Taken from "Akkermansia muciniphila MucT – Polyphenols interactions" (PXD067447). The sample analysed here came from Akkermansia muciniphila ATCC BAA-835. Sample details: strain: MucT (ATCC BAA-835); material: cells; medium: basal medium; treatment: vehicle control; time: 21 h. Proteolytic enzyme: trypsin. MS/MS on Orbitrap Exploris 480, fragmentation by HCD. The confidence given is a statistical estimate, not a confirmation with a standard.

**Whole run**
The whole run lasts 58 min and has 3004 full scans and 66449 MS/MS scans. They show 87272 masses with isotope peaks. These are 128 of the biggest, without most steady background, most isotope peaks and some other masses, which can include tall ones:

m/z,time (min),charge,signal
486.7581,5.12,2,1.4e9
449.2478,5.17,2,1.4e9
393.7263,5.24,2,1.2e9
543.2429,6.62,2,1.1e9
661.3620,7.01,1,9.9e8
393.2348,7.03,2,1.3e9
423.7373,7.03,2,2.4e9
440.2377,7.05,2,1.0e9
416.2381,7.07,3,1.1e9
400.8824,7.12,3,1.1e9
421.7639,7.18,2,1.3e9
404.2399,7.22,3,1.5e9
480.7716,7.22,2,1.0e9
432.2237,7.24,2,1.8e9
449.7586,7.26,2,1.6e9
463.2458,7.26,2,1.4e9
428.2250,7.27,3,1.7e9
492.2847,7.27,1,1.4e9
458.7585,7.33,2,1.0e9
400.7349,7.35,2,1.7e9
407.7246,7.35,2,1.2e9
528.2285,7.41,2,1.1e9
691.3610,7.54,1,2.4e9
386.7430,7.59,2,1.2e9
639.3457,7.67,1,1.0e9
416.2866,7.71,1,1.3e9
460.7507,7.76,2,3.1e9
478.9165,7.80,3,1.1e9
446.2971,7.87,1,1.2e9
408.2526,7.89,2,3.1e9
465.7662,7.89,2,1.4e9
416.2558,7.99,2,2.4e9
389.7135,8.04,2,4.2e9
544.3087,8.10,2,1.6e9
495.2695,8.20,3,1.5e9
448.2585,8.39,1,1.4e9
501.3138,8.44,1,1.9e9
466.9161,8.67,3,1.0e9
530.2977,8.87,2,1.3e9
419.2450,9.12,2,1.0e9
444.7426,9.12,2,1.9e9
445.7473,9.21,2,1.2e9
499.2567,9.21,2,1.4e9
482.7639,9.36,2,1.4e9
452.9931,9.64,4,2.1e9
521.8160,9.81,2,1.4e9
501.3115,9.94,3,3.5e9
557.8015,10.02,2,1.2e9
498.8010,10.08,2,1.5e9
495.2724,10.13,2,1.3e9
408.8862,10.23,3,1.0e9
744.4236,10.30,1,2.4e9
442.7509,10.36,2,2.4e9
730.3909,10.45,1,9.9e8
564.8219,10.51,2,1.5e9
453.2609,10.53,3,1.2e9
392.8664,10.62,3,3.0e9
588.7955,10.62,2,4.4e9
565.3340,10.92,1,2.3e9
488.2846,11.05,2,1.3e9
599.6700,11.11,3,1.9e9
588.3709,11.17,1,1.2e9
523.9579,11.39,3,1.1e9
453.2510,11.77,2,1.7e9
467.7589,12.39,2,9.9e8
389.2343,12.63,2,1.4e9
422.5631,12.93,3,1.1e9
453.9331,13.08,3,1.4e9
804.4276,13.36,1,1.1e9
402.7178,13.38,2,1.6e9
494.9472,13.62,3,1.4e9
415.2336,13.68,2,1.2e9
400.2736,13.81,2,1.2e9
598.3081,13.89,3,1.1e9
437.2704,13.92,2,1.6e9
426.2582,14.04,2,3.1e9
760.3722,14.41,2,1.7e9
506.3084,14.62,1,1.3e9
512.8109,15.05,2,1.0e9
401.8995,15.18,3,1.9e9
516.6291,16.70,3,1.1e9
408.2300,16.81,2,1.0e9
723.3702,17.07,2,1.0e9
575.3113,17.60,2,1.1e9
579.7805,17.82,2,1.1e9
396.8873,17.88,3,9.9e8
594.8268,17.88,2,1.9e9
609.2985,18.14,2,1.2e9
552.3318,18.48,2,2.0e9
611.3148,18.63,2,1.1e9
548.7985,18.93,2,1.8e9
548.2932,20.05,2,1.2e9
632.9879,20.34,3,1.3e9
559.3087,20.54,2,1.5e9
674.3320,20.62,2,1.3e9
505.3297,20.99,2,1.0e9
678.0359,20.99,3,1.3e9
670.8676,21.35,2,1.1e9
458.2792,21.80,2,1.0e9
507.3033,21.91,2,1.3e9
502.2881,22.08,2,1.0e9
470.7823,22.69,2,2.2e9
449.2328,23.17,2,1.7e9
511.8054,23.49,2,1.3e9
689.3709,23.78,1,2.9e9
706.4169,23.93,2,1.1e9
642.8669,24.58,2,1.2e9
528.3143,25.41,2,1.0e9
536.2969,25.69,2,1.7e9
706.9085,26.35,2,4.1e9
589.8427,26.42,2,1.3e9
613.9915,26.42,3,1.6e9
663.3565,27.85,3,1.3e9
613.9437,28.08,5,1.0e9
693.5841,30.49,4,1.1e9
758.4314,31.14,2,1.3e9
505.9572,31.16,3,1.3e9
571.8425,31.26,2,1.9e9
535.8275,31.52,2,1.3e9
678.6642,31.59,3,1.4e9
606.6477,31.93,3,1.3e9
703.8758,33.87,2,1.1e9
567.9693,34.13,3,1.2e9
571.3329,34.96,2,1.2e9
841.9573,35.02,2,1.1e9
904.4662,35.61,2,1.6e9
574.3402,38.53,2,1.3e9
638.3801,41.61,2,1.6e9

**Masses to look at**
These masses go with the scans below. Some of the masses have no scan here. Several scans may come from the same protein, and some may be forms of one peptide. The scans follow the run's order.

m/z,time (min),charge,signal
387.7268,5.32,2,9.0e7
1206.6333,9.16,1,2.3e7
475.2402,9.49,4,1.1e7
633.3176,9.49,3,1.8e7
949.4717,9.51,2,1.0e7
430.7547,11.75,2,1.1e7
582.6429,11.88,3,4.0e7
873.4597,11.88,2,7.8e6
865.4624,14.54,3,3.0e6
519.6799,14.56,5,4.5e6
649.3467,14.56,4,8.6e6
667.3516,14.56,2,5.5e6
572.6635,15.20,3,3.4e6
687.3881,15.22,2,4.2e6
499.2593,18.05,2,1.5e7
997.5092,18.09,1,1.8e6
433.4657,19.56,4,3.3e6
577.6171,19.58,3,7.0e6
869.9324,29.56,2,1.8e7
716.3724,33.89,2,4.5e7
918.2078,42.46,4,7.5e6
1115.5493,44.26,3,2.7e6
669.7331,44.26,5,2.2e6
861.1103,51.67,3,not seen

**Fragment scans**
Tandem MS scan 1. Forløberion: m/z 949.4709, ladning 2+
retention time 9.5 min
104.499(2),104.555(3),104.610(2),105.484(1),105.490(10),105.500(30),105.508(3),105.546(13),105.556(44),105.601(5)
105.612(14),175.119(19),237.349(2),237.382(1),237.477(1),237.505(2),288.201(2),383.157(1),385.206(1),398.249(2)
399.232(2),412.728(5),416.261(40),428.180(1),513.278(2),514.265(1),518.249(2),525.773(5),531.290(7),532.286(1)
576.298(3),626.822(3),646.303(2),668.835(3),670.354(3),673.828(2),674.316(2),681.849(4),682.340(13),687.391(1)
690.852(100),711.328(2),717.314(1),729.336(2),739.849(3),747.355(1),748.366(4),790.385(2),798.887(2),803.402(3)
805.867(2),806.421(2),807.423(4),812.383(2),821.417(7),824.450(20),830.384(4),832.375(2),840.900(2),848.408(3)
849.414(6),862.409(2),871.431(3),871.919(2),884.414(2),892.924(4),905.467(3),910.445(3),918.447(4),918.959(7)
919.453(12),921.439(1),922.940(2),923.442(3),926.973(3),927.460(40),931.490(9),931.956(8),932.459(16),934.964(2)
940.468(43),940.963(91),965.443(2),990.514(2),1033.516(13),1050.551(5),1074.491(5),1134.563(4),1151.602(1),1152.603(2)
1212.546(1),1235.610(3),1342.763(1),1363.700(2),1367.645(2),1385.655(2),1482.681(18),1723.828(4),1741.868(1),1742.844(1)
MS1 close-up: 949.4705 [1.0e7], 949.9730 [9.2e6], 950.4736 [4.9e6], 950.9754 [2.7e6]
Peak labels:
175.119  y(1)
288.201  y(2)
385.206  b(4)-H2O
398.249  y(3)-H2O
399.232  y(3)-NH3
416.261  y(3)
513.278  y(4)-H2O
514.265  y(4)-NH3
518.249  b(5)
525.773  y(8)++
531.290  y(4)
576.298  y(9)++
626.822  y(10)++
646.303  b(6)
670.354  y(5)-NH3
681.849  y(11)-H2O++
682.340  y(11)-NH3++
687.391  y(5)
690.852  y(11)++
729.336  b(7)-H2O
739.849  y(12)-NH3++
747.355  b(7)
748.366  y(12)++
790.385  y(13)-NH3++
798.887  y(13)++
805.867  b(14)++
807.423  y(6)-NH3
824.450  y(6)
830.384  b(8)-H2O
840.900  y(14)-NH3++
848.408  b(8)
849.414  y(14)++
862.409  b(15)++
884.414  y(15)-NH3++
892.924  y(15)++
940.468  precursor-H2O++
940.963  precursor-NH3++
1033.516  y(8)-NH3
1050.551  y(8)
1074.491  b(10)
1134.563  y(9)-NH3
1151.602  y(9)
1152.603  y(9) iso1
1235.610  y(10)-NH3
1367.645  b(12)
1482.681  b(13)
1723.828  b(15)
Assignment: LSTTDQTTPEHRDQIR (prob. 0.99)
From: ATP:guanido phosphotransferase (Amuc_0058, B2ULB5)

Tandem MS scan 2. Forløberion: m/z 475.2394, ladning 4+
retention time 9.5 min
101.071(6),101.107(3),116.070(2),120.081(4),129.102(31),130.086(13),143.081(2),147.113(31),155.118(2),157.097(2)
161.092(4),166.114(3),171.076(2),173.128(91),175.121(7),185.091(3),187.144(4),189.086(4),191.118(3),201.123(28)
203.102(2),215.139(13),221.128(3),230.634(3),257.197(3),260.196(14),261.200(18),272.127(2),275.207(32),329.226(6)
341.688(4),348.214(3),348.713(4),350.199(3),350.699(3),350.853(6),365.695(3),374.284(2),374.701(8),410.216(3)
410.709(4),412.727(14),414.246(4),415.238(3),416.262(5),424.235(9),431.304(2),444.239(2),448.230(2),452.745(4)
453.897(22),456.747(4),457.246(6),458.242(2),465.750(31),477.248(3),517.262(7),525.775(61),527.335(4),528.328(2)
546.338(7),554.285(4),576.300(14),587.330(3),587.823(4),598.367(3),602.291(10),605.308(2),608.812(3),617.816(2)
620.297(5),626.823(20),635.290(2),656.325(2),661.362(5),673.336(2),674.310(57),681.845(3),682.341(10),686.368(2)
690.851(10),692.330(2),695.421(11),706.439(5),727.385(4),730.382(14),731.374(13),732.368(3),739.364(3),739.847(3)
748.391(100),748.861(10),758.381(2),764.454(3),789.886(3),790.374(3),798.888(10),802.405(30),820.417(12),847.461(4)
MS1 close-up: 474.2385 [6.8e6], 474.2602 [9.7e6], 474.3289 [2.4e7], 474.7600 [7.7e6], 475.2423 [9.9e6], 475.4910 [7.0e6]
The same neutral mass as scan 1, in a different charge state and at about the same time. Shared peaks include scan 1's y(1), y(3), y(8)++, y(9)++, y(10)++, y(11)++ and y(13)++.
Peak labels:
101.071  Imm-Q
173.128  a(2)
175.121  y(1)
201.123  b(2)
350.853  y(8)+++
412.727  y(6)++
416.262  y(3)
477.248  y(7)++
517.262  y(8)-NH3++
525.775  y(8)++
576.300  y(9)++
617.816  y(10)-H2O++
626.823  y(10)++
635.290  internal-PEHRD
681.845  y(11)-H2O++
682.341  y(11)-NH3++
690.851  y(11)++
739.364  y(12)-H2O++
739.847  y(12)-NH3++
789.886  y(13)-H2O++
790.374  y(13)-NH3++
798.888  y(13)++
Assignment: LSTTDQTTPEHRDQIR (prob. 0.99)
From: ATP:guanido phosphotransferase (Amuc_0058, B2ULB5)

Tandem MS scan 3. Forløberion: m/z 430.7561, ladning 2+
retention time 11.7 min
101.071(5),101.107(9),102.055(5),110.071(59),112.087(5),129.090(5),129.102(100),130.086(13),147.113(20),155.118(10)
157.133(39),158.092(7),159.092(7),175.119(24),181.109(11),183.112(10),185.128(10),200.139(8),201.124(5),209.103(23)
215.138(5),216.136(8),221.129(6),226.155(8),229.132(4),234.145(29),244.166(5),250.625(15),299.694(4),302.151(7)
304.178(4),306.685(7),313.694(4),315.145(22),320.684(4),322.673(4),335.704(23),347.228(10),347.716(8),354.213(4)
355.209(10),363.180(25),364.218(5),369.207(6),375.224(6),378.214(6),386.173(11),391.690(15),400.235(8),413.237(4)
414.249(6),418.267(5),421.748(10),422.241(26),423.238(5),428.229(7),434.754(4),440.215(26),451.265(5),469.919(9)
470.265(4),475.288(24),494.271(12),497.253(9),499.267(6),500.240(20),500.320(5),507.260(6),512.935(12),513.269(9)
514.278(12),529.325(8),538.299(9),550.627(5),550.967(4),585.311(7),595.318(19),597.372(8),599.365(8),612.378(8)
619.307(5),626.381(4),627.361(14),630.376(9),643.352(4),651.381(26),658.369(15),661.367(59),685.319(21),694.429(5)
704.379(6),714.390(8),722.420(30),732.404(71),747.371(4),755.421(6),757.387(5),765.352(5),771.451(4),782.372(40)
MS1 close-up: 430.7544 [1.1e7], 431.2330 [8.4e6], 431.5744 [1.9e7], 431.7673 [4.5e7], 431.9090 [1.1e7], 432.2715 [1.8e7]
Peak labels:
101.107  a(1)
129.102  y(1)-H2O
130.086  y(1)-NH3
147.113  y(1)
159.092  Imm-W
183.112  b(2)-NH3
200.139  b(2)
201.124  y(4)-NH3++
216.136  y(2)-H2O
234.145  y(2)
315.145  internal-AWG
322.673  y(6)-NH3++
347.228  y(3)
418.267  y(4)
421.748  precursor-H2O++
422.241  precursor-NH3++
428.229  internal-WGAI
475.288  y(5)
497.253  b(5)-NH3
514.278  b(5)
599.365  a(6)
627.361  b(6)
643.352  y(6)-H2O
661.367  y(6)
714.390  b(7)
732.404  y(7)
Assignment: KAWGAISK (prob. 0.90)
From: ATP:guanido phosphotransferase (Amuc_0058, B2ULB5)
Probably mixed in: ALEKRPFPPGQHGMR/4 at m/z 430.98, with y(1) 175.119, b(2) 185.128, y(3) 363.180, y(4) 500.240, y(6) 685.319, y(7) 782.372

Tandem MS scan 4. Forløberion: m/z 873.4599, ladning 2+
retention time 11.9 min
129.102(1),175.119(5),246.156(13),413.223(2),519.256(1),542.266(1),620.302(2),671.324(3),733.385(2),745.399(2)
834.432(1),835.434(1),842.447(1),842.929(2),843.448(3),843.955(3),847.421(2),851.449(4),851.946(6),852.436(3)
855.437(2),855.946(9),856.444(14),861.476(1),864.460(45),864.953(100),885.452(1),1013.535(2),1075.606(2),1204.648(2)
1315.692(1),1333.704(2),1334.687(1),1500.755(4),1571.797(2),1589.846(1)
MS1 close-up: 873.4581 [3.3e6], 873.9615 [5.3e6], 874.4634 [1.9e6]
Peak labels:
175.119  y(1)
246.156  y(2)
413.223  b(3)
519.256  y(5)
542.266  b(4)
620.302  y(6)
733.385  y(7)
745.399  y(13)++
861.476  y(8)
864.460  precursor-H2O++
864.953  precursor-NH3++
885.452  b(7)
1013.535  b(8)
1075.606  y(10)
1204.648  y(11)
1315.692  y(12)-H2O
1333.704  y(12)
1500.755  b(13)
1571.797  b(14)
Assignment: QQREETLKLTSGEAR (prob. 0.99)
From: ATP:guanido phosphotransferase (Amuc_0058, B2ULB5)

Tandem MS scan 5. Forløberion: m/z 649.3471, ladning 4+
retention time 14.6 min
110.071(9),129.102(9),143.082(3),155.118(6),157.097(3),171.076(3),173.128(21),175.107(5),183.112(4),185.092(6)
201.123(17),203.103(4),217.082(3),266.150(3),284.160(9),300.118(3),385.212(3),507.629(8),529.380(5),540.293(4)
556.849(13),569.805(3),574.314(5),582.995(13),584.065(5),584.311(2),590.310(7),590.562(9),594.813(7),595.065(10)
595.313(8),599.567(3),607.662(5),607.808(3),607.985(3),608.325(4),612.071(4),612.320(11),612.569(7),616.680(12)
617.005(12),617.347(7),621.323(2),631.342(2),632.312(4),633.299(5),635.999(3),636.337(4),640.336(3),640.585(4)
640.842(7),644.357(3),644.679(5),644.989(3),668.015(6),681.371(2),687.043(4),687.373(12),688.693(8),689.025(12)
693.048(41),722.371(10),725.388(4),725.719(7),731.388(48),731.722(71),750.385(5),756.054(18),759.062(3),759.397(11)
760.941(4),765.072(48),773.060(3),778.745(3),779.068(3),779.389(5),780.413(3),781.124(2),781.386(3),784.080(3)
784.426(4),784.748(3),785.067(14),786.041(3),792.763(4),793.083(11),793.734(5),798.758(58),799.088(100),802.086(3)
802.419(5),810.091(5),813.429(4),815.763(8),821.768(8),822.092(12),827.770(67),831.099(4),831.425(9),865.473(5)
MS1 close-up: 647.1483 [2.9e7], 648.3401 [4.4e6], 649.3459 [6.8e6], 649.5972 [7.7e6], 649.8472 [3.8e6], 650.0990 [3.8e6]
Compared with scan 2, this peptide measures about 696.43 Da heavier. Shared peaks include that scan's b(2). Moved by the same mass, divided by the ion's charge: that scan's y(6)++ to 760.941 (y(12)++ here), y(8)+++ to 582.995 (y(14)+++ here).
Peak labels:
110.071  Imm-H
129.102  y(1)-H2O
173.128  a(2)
183.112  b(2)-H2O
201.123  b(2)
284.160  b(3)-H2O
385.212  b(4)-H2O
507.629  y(12)+++
529.380  y(4)
556.849  y(9)++
582.995  y(14)+++
616.680  y(15)+++
693.048  y(17)+++
731.388  y(18)+++
731.722  y(18)+++ iso1
760.941  y(12)++
765.072  y(19)+++
798.758  y(20)+++
799.088  y(20)+++ iso1
827.770  y(21)+++
865.473  y(14)-NH3++
Assignment: LSTTDQTTPEHRDQIRADIIRK (prob. 0.90)
From: ATP:guanido phosphotransferase (Amuc_0058, B2ULB5)

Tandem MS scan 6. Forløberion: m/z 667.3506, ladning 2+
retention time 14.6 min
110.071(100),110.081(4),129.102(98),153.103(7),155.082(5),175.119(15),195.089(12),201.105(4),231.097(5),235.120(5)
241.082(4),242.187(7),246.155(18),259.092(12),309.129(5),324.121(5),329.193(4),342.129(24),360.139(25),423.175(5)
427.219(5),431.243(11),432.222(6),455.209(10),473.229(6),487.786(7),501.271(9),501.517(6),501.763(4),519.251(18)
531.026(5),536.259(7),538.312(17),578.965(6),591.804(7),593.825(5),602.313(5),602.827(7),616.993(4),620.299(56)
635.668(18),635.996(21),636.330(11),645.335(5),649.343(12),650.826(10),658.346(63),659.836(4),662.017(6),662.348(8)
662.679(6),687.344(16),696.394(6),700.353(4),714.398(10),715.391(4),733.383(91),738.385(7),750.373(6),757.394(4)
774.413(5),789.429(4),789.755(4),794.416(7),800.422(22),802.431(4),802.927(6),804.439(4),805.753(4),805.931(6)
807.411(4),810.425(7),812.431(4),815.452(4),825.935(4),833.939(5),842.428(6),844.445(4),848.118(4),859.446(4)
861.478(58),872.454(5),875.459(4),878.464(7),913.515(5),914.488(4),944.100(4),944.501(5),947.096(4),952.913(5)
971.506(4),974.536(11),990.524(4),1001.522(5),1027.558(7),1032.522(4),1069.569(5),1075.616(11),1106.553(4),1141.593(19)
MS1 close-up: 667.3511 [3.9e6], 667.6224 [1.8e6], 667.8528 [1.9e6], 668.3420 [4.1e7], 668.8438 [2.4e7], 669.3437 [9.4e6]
Relative to scan 4, this peptide measures about 412.22 Da lighter. Shared peaks include that scan's y(1), y(2), y(5), y(6), y(7), y(8) and y(10). Moved by the same mass: that scan's b(7) to 473.229 (b(4) here).
Peak labels:
175.119  y(1)
231.097  a(2)
241.082  b(2)-H2O
242.187  internal-LK
246.155  y(2)
259.092  b(2)
342.129  b(3)-H2O
360.139  b(3)
431.243  y(8)++
432.222  y(4)
455.209  b(4)-H2O
473.229  b(4)
487.786  y(9)++
519.251  y(5)
536.259  b(10)-NH3++
538.312  y(10)++
593.825  y(11)-H2O++
602.827  y(11)++
620.299  y(6)
658.346  precursor-H2O++
696.394  b(6)-H2O
714.398  b(6)
733.383  y(7)
815.452  b(7)
844.445  y(8)-NH3
861.478  y(8)
1075.616  y(10)
Assignment: EETLKLTSGEAR (prob. 0.99)
From: ATP:guanido phosphotransferase (Amuc_0058, B2ULB5)
Probably mixed in: GHNNILGETAPGR/2 at m/z 668.34, with b(2) 195.089, b(3) 309.129, y(3) 329.193, b(4) 423.175, b(6) 649.343, y(7) 687.344, y(8) 800.422, y(9) 913.515, y(10) 1027.558, y(11) 1141.593

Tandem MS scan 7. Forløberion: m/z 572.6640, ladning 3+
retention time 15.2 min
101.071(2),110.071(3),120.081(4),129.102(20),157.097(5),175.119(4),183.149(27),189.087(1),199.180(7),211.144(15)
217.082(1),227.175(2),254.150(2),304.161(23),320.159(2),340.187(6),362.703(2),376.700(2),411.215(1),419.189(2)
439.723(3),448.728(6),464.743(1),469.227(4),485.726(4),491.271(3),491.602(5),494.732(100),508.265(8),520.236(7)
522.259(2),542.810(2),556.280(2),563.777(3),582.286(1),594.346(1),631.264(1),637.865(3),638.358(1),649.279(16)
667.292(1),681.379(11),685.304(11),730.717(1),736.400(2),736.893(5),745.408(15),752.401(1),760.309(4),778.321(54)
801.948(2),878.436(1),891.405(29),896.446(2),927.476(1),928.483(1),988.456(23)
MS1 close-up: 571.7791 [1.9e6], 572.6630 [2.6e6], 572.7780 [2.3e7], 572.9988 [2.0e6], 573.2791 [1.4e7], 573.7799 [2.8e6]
Peak labels:
101.071  Imm-Q
175.119  y(1)
199.180  a(2)
227.175  b(2)
594.346  y(10)++
637.865  y(11)++
681.379  y(12)++
736.400  y(13)-H2O++
736.893  y(13)-NH3++
745.408  y(13)++
801.948  y(14)++
Assignment: LLQSSSLQVKDRVSR (prob. 0.90)
From: ATP:guanido phosphotransferase (Amuc_0058, B2ULB5)
Probably mixed in: GVPLEETDER/2 at m/z 572.78, with b(2) 157.097, b(3) 254.150, y(2) 304.161, y(3) 419.189, y(4) 520.236, y(5) 649.279, y(6) 778.321, y(7) 891.405, y(8) 988.456

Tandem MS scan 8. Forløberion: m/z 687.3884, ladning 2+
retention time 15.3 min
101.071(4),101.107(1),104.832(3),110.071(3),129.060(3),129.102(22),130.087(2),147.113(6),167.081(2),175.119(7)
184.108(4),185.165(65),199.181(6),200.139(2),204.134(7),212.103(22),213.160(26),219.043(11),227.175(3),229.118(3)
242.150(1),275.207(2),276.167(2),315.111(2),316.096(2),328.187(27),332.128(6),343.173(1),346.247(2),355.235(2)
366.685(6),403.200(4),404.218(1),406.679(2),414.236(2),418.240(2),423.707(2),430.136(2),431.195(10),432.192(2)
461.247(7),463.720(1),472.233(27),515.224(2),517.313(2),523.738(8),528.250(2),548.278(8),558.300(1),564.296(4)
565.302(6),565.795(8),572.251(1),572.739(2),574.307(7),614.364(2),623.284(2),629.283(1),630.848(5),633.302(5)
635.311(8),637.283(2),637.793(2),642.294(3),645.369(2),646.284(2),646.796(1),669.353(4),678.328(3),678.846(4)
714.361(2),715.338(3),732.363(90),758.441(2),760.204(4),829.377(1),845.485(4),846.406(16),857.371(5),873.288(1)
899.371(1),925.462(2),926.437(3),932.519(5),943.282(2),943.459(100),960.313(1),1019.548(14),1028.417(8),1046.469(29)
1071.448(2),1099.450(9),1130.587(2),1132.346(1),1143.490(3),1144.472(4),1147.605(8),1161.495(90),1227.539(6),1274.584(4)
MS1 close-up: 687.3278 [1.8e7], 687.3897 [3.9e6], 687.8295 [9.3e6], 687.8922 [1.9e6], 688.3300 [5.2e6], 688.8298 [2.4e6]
Against scan 7, the neutral mass is about 342.21 Da lighter. Shared peaks include that scan's b(2) and y(1). Shifted by that mass, divided by the ion's charge: that scan's y(13)++ to 574.307 (y(10)++ here), y(14)++ to 630.848 (y(11)++ here).
Peak labels:
101.071  Imm-Q
101.107  Imm-K
175.119  y(1)
199.181  a(2)
227.175  b(2)
355.235  b(3)
414.236  y(7)-H2O++
418.240  y(3)
517.313  y(4)
565.302  y(10)-H2O++
565.795  y(10)-NH3++
574.307  y(10)++
630.848  y(11)++
645.369  y(5)
758.441  y(6)
845.485  y(7)
932.519  y(8)
1019.548  y(9)
1130.587  y(10)-NH3
1147.605  y(10)
Assignment: LLQSSSLQVKDR (prob. 0.90)
From: ATP:guanido phosphotransferase (Amuc_0058, B2ULB5)
Probably mixed in: VIDCPNPSSGQTR/2 at m/z 687.33, with b(2) 213.160, y(2) 276.167, b(3) 328.187, b(4) 431.195, y(4) 461.247, b(5) 528.250, y(5) 548.278, y(6) 635.311, b(6) 642.294, y(7) 732.363, y(8) 846.406, y(9) 943.459, y(10) 1046.469, y(11) 1161.495, y(12) 1274.584

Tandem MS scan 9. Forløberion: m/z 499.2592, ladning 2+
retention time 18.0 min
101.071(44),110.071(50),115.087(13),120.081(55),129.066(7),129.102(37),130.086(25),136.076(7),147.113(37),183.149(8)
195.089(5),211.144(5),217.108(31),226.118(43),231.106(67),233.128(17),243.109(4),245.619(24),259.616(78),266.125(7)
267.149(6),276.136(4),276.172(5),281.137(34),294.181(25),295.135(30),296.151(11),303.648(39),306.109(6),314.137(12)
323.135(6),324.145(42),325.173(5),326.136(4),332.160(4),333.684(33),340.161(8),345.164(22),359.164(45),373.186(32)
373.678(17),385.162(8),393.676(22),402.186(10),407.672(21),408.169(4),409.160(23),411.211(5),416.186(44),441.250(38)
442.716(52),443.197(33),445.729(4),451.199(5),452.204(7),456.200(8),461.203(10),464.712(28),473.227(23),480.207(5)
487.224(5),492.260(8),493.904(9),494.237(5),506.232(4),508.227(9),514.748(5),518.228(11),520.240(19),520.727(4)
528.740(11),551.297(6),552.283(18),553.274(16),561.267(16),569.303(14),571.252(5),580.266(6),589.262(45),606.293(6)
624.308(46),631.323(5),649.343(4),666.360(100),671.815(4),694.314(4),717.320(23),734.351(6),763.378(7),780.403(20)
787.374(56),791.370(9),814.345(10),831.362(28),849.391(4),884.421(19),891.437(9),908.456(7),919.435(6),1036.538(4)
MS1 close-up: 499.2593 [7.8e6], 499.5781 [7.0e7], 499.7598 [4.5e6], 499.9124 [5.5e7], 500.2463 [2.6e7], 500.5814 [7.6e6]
Peak labels:
136.076  Imm-Y
183.149  a(2)
211.144  b(2)
373.186  y(3)-NH3
442.716  y(7)++
553.274  y(4)
606.293  y(5)-H2O
624.308  y(5)
787.374  y(6)
884.421  y(7)
Assignment: LPYAYNTR (prob. 0.99)
From: ATP:guanido phosphotransferase (Amuc_0058, B2ULB5)
Probably mixed in: HWHGAQNPQFFK/3 at m/z 499.58, with y(1) 147.113, y(2) 294.181, b(2) 324.145, y(3) 441.250, b(3) 461.203, b(4) 518.228, b(5) 589.262, y(5) 666.360, b(6) 717.320, y(6) 780.403, b(7) 831.362, y(7) 908.456

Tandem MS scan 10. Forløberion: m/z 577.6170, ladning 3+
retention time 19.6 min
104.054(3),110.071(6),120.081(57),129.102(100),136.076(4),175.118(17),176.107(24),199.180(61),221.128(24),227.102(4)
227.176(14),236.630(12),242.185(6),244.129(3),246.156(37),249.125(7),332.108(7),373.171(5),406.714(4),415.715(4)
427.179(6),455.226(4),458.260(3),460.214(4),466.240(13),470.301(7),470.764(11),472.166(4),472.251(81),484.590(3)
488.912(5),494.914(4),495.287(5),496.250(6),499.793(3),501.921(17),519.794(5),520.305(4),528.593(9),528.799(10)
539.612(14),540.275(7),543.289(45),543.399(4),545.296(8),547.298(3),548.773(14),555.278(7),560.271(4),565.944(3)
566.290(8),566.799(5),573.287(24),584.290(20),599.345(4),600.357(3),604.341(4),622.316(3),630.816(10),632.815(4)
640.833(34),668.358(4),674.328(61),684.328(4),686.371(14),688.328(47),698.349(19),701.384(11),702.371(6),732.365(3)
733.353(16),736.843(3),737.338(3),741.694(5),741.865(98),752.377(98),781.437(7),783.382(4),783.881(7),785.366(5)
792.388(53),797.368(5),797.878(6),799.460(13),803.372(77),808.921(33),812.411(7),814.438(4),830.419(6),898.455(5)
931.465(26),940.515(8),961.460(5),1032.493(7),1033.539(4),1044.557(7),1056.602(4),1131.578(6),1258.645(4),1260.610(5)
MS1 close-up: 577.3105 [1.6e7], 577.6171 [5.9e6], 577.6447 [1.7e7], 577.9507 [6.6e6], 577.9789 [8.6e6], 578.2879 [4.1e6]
Peak labels:
110.071  Imm-H
120.081  Imm-F
175.118  y(1)
221.128  a(2)
249.125  b(2)
494.914  y(12)+++
528.593  y(13)+++
548.773  y(8)++
584.290  y(9)++
640.833  y(10)++
698.349  y(11)++
702.371  y(5)
733.353  y(12)-NH3++
741.865  y(12)++
783.382  y(13)-H2O++
783.881  y(13)-NH3++
792.388  y(13)++
Assignment: FTSDLAHQEWNARR (prob. 0.99)
From: ATP:guanido phosphotransferase (Amuc_0058, B2ULB5)
Probably mixed in: LLKDESLKEMAPEAR/3 at m/z 577.31, with b(2) 227.176, y(2) 246.156, y(4) 472.251, y(5) 543.289, y(6) 674.328, b(6) 686.371, b(7) 799.460, y(7) 803.372, y(8) 931.465, y(10) 1131.578

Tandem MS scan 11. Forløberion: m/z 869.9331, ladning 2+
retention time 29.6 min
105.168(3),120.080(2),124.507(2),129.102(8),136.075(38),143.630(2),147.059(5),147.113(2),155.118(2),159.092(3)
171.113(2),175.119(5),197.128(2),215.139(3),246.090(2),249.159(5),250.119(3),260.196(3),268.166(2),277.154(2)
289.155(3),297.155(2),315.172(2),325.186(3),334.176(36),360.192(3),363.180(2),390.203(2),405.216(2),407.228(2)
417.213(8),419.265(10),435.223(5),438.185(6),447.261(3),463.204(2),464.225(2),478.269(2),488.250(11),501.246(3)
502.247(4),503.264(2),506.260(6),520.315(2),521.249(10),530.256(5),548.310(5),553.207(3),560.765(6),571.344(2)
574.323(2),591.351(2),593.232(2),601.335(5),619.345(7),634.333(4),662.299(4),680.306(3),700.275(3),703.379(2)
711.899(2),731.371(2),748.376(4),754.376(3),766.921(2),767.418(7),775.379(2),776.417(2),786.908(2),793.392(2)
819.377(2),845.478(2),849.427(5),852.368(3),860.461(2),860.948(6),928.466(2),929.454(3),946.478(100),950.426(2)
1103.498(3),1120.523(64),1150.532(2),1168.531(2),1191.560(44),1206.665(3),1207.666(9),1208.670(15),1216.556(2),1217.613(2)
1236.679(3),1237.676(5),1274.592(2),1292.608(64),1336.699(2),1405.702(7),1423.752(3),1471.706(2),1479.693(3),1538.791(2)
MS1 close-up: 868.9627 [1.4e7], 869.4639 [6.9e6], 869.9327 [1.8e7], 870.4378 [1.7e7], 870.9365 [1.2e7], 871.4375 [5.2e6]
Peak labels:
136.075  Imm-Y
171.113  b(2)
175.119  y(1)
197.128  internal-IT-H2O
215.139  internal-IT
246.090  internal-AC[Propionamide]
249.159  internal-YI-CO
277.154  internal-YI
334.176  b(3)
363.180  y(3)
419.265  a(4)
435.223  internal-GYIT
447.261  b(4)
464.225  y(4)
520.315  a(5)
521.249  y(5)
548.310  b(5)
560.765  y(10)++
591.351  a(6)
601.335  b(6)-H2O
619.345  b(6)
634.333  y(6)
748.376  y(7)
775.379  b(7)-H2O
793.392  b(7)
849.427  y(8)
928.466  y(9)-H2O
929.454  y(9)-NH3
946.478  y(9)
1103.498  y(10)-NH3
1120.523  y(10)
1191.560  y(11)
1274.592  y(12)-H2O
1292.608  y(12)
1405.702  y(13)
Assignment: LGYITAC[Propionamide]PTNLGTGMR (prob. 0.45) / LGYLTAC[Propionamide]PTNLGTGMR (prob. 0.45)
I/L variants: identical fragment masses.
From: ATP:guanido phosphotransferase (Amuc_0058, B2ULB5)

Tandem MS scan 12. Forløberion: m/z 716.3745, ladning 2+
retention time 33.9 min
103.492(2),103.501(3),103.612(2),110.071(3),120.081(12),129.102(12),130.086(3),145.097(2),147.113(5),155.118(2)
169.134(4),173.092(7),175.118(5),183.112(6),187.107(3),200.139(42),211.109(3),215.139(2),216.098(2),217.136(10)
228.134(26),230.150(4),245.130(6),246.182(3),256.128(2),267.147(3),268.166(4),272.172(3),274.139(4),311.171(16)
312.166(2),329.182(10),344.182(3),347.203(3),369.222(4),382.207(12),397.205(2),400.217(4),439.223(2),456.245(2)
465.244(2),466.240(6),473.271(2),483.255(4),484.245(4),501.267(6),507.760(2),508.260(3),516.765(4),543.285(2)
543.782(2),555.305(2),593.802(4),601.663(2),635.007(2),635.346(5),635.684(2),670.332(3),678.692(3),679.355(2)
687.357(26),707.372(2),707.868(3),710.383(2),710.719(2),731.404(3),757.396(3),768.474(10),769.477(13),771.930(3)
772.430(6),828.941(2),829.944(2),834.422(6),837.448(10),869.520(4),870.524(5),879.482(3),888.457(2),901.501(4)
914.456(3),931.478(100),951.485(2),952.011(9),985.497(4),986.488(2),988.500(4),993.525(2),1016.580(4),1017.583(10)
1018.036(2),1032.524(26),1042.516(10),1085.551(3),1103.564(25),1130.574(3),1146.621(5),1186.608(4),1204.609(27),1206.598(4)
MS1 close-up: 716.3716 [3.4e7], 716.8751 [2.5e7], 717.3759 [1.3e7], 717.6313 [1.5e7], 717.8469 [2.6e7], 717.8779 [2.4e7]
Peak labels:
120.081  Imm-F
145.097  internal-TA-CO
173.092  internal-TA
175.118  y(1)
200.139  a(2)
211.109  b(2)-NH3
215.139  internal-LT
228.134  b(2)
245.130  internal-PF
256.128  internal-TAT-H2O
274.139  internal-TAT
311.171  b(3)-H2O
329.182  b(3)
344.182  y(6)++
347.203  y(3)
382.207  b(4)-H2O
400.217  b(4)
466.240  y(8)++
473.271  a(5)
483.255  b(5)-H2O
484.245  b(5)-NH3
501.267  b(5)
507.760  y(9)-H2O++
516.765  y(9)++
543.285  y(10)-H2O++
543.782  y(10)-H2O++ iso1
593.802  y(11)-H2O++
670.332  y(6)-NH3
687.357  y(6)
707.372  precursor-H2O++
707.868  precursor-H2O++ iso1
834.422  y(7)
914.456  y(8)-NH3
931.478  y(8)
1032.524  y(9)
1085.551  b(10)
1103.564  y(10)
1186.608  y(11)-H2O
1204.609  y(11)
Assignment: NLTATPFPGWATR (prob. 0.99)
From: ATP:guanido phosphotransferase (Amuc_0058, B2ULB5)
Probably mixed in: KITIPDPNNIGPMTTWPPR/3 at m/z 716.72, with y(2) 272.172, y(3) 369.222, y(4) 555.305, y(6) 757.396, y(8) 985.497, y(9) 1042.516

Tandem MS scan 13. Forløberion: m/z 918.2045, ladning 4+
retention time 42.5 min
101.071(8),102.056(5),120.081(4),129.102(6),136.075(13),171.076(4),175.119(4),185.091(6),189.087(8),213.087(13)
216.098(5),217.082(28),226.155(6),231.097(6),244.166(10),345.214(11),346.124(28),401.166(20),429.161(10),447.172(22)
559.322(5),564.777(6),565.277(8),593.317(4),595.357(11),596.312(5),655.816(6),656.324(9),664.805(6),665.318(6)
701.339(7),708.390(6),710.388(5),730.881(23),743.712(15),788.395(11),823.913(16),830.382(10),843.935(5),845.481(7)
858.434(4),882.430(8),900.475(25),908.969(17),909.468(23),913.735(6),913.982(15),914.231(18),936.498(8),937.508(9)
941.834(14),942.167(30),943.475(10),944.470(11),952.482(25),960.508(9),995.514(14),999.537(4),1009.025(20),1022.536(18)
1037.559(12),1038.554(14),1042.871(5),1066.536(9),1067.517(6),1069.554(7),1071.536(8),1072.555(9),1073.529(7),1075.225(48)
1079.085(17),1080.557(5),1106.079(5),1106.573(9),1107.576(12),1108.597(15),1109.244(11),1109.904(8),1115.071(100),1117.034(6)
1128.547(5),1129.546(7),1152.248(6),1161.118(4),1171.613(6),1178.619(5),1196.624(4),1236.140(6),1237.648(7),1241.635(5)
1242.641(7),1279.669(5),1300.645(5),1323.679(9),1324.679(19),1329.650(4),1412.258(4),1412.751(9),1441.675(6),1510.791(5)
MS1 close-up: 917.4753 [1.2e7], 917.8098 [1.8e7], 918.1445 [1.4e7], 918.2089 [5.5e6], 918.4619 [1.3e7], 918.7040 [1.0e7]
Peak labels:
101.071  Imm-Q
102.056  Imm-E
120.081  Imm-F
175.119  y(1)
185.091  internal-PS
189.087  a(2)
213.087  internal-DP
217.082  b(2)
226.155  internal-PK
231.097  internal-ET
346.124  b(3)
401.166  internal-PSTD
429.161  b(4)-H2O
447.172  b(4)
593.317  y(11)++
595.357  internal-PKQQI
664.805  b(12)++
730.881  y(13)++
743.712  y(21)+++
788.395  y(14)++
823.913  y(15)++
908.969  y(17)++
909.468  y(25)+++
941.834  y(26)+++
942.167  y(26)+++ iso1
943.475  y(18)-H2O++
952.482  y(18)++
1009.025  y(19)++
1038.554  y(10)
1042.871  y(29)+++
1066.536  y(20)++
1075.225  y(30)+++
1115.071  y(21)++
1171.613  y(22)++
1412.258  y(26)++
1412.751  y(26)++ iso1
1441.675  b(13)
Assignment: TDETPSTDPKQQIPDLSGLADFQFGPAWARPGAR (prob. 0.99)
From: Uncharacterized protein (Amuc_1704, B2UMG6)

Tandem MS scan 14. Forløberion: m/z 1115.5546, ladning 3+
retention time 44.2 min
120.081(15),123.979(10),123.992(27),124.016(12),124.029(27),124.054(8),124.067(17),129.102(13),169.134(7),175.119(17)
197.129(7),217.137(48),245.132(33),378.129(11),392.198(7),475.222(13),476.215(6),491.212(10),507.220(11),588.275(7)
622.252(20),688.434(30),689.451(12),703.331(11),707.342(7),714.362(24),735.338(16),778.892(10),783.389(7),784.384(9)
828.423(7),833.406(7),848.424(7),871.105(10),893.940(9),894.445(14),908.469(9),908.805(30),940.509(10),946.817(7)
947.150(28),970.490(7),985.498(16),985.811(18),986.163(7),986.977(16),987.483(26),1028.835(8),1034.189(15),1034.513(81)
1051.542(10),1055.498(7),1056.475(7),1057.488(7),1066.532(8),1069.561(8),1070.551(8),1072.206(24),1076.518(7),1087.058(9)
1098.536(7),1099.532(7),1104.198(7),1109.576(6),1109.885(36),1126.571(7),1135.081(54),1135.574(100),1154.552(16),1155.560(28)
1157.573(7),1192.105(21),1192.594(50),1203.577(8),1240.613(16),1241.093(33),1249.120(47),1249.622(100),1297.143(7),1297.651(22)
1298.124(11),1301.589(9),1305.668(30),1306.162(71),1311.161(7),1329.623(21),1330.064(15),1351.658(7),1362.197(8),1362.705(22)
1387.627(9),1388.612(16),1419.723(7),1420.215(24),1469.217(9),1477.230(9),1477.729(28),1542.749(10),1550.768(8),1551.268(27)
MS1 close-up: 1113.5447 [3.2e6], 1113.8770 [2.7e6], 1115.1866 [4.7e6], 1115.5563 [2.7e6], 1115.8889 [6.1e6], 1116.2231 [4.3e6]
Peak labels:
120.081  Imm-F
175.119  y(1)
217.137  a(2)
245.132  b(2)
378.129  internal-FDD
392.198  b(3)
491.212  internal-LFDD
507.220  b(4)
622.252  b(5)
688.434  y(6)
707.342  a(6)
714.362  y(12)++
735.338  b(6)
778.892  y(13)++
828.423  y(14)++
848.424  b(7)
893.940  y(15)++
894.445  y(15)++ iso1
940.509  y(8)
986.977  y(16)++
987.483  y(16)++ iso1
1051.542  y(9)-H2O
1069.561  y(9)
1076.518  b(9)
1109.885  precursor-NH3+++
1126.571  y(19)-NH3++
1135.081  y(19)++
1135.574  y(19)++ iso1
1155.560  b(10)-H2O
1192.105  y(20)++
1240.613  y(21)-NH3++
1249.120  y(21)++
1249.622  y(21)++ iso1
1297.143  y(22)-NH3++
1297.651  y(22)-NH3++ iso1
1305.668  y(22)++
1306.162  y(22)++ iso1
1362.197  y(23)++
1362.705  y(23)++ iso1
1419.723  y(24)++
1477.230  y(25)++
1477.729  y(25)++ iso1
1550.768  y(26)++
1551.268  y(26)++ iso1
Assignment: MLFDDLLNNPAKWMVESRDEHDIVLTSR (prob. 0.99)
From: ATP:guanido phosphotransferase (Amuc_0058, B2ULB5)

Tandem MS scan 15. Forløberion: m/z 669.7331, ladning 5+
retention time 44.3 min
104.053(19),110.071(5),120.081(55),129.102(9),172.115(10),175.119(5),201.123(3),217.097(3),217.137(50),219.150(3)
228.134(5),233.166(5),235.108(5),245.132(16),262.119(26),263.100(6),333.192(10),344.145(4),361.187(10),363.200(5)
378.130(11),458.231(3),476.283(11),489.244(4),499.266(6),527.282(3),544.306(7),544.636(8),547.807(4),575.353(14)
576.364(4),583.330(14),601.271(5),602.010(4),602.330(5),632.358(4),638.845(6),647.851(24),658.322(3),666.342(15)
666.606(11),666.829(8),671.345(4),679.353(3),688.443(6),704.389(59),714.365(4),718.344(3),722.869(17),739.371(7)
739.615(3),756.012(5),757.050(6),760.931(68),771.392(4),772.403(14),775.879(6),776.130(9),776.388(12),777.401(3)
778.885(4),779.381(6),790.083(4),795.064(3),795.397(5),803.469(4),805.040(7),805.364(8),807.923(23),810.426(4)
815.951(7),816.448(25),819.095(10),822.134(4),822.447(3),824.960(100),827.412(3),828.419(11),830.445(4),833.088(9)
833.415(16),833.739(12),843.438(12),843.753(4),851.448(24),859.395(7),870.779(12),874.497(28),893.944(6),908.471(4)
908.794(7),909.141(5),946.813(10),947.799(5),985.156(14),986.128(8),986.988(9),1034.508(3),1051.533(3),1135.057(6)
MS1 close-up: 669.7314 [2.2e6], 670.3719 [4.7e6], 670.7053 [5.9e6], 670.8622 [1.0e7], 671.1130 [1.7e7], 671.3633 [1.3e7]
Same neutral mass as scan 14, in a different charge state and at about the same time. Recurring here: scan 14's y(1), y(6), y(12)++, y(13)++, y(14)++, y(15)++, y(16)++ and y(19)++.
Peak labels:
104.053  Imm-M
110.071  Imm-H
120.081  Imm-F
175.119  y(1)
217.137  a(2)
245.132  b(2)
344.145  internal-DDL
363.200  y(3)
378.130  internal-FDD
476.283  y(4)
575.353  y(5)
658.322  y(16)+++
688.443  y(6)
714.365  y(12)++
757.050  y(19)+++
778.885  y(13)++
779.381  y(13)++ iso1
795.064  y(20)+++
795.397  y(20)+++ iso1
803.469  y(7)
828.419  y(14)++
833.088  y(21)+++
833.415  y(21)+++ iso1
870.779  y(22)+++
893.944  y(15)++
908.471  y(23)+++
946.813  y(24)+++
985.156  y(25)+++
986.988  y(16)++
1135.057  y(19)++
Assignment: MLFDDLLNNPAKWMVESRDEHDIVLTSR (prob. 0.99)
From: ATP:guanido phosphotransferase (Amuc_0058, B2ULB5)
Probably mixed in: GGFVQLLEAVHEVEGIRR/3 at m/z 670.37, with b(3) 262.119, b(4) 361.187, b(5) 489.244, b(6) 602.330

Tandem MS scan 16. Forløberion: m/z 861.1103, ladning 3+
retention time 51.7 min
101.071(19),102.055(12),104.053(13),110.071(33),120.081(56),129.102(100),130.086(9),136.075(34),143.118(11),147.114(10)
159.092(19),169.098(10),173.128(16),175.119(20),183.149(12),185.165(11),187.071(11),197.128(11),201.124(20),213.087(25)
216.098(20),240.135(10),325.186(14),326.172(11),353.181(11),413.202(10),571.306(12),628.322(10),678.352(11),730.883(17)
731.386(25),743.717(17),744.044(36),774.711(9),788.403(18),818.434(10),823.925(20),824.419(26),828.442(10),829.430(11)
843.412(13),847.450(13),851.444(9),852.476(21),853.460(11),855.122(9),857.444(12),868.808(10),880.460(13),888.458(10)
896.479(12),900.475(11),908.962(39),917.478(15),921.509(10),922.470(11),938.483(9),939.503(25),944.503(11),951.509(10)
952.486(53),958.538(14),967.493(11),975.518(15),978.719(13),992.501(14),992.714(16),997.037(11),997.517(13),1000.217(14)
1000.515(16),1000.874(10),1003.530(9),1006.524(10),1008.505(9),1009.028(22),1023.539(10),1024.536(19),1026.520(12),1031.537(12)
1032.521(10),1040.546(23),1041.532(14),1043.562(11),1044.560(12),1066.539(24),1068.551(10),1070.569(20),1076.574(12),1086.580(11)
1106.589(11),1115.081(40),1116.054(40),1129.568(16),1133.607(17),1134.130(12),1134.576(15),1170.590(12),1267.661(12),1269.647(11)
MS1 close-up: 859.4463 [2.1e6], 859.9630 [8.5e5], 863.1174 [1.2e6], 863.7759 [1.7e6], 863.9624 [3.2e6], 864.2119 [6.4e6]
Compared with scan 13, this peptide measures about 1088.48 Da lighter. Shared peaks include scan 13's y(14)++, y(15)++, y(17)++, y(18)++, y(19)++, y(20)++, y(21)++ and y(21)+++.
Peak labels:
101.071  Imm-Q
120.081  Imm-F
159.092  Imm-W
175.119  y(1)
325.186  a(3)
326.172  internal-IPD
353.181  b(3)
413.202  internal-PDLS
678.352  b(6)
730.883  y(13)++
731.386  y(13)++ iso1
743.717  y(21)+++
788.403  y(14)++
823.925  y(15)++
824.419  y(15)++ iso1
880.460  y(16)++
908.962  y(17)++
917.478  b(9)-H2O
952.486  y(18)++
1000.515  y(19)-NH3++
1006.524  b(10)
1009.028  y(19)++
1066.539  y(20)++
1115.081  y(21)++
Assignment: [Gln->pyro-Glu]-QQIPDLSGLADFQFGPAWARPGAR (prob. 0.90)
From: Uncharacterized protein (Amuc_1704, B2UMG6)

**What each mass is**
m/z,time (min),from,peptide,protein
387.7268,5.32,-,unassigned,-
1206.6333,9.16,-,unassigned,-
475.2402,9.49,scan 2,LSTTDQTTPEHRDQIR,ATP:guanido phosphotransferase (B2ULB5)
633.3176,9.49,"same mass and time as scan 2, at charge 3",LSTTDQTTPEHRDQIR,ATP:guanido phosphotransferase (B2ULB5)
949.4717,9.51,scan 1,LSTTDQTTPEHRDQIR,ATP:guanido phosphotransferase (B2ULB5)
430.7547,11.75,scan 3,KAWGAISK,ATP:guanido phosphotransferase (B2ULB5)
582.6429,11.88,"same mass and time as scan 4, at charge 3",QQREETLKLTSGEAR,ATP:guanido phosphotransferase (B2ULB5)
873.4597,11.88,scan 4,QQREETLKLTSGEAR,ATP:guanido phosphotransferase (B2ULB5)
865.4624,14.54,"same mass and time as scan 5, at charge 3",LSTTDQTTPEHRDQIRADIIRK,ATP:guanido phosphotransferase (B2ULB5)
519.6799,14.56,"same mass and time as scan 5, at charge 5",LSTTDQTTPEHRDQIRADIIRK,ATP:guanido phosphotransferase (B2ULB5)
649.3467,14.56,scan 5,LSTTDQTTPEHRDQIRADIIRK,ATP:guanido phosphotransferase (B2ULB5)
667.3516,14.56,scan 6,EETLKLTSGEAR,ATP:guanido phosphotransferase (B2ULB5)
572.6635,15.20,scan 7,LLQSSSLQVKDRVSR,ATP:guanido phosphotransferase (B2ULB5)
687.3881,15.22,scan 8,LLQSSSLQVKDR,ATP:guanido phosphotransferase (B2ULB5)
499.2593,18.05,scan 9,LPYAYNTR,ATP:guanido phosphotransferase (B2ULB5)
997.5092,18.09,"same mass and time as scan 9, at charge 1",LPYAYNTR,ATP:guanido phosphotransferase (B2ULB5)
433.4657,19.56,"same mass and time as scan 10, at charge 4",FTSDLAHQEWNARR,ATP:guanido phosphotransferase (B2ULB5)
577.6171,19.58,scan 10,FTSDLAHQEWNARR,ATP:guanido phosphotransferase (B2ULB5)
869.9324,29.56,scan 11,LGYITAC[Propionamide]PTNLGTGMR (I or L uncertain),ATP:guanido phosphotransferase (B2ULB5)
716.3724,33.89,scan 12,NLTATPFPGWATR,ATP:guanido phosphotransferase (B2ULB5)
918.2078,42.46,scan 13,TDETPSTDPKQQIPDLSGLADFQFGPAWARPGAR,Uncharacterized protein (B2UMG6)
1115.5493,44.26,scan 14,MLFDDLLNNPAKWMVESRDEHDIVLTSR,ATP:guanido phosphotransferase (B2ULB5)
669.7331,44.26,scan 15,MLFDDLLNNPAKWMVESRDEHDIVLTSR,ATP:guanido phosphotransferase (B2ULB5)
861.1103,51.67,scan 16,[Gln->pyro-Glu]-QQIPDLSGLADFQFGPAWARPGAR,Uncharacterized protein (B2UMG6)

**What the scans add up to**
- Scans 1, 2, 3, 4, 5, 6, 7, 8, 9, 10, 11, 12, 14 and 15: 12 peptides of ATP:guanido phosphotransferase (Amuc_0058, B2ULB5). These scans cover residues 1-28, 34-61, 135-142, 151-174, 241-254, 256-270 and 325-346 of its 351 residues.
- Scans 13 and 16: 2 peptides of Uncharacterized protein (Amuc_1704, B2UMG6). These scans cover residues 3-36 of its 547 residues.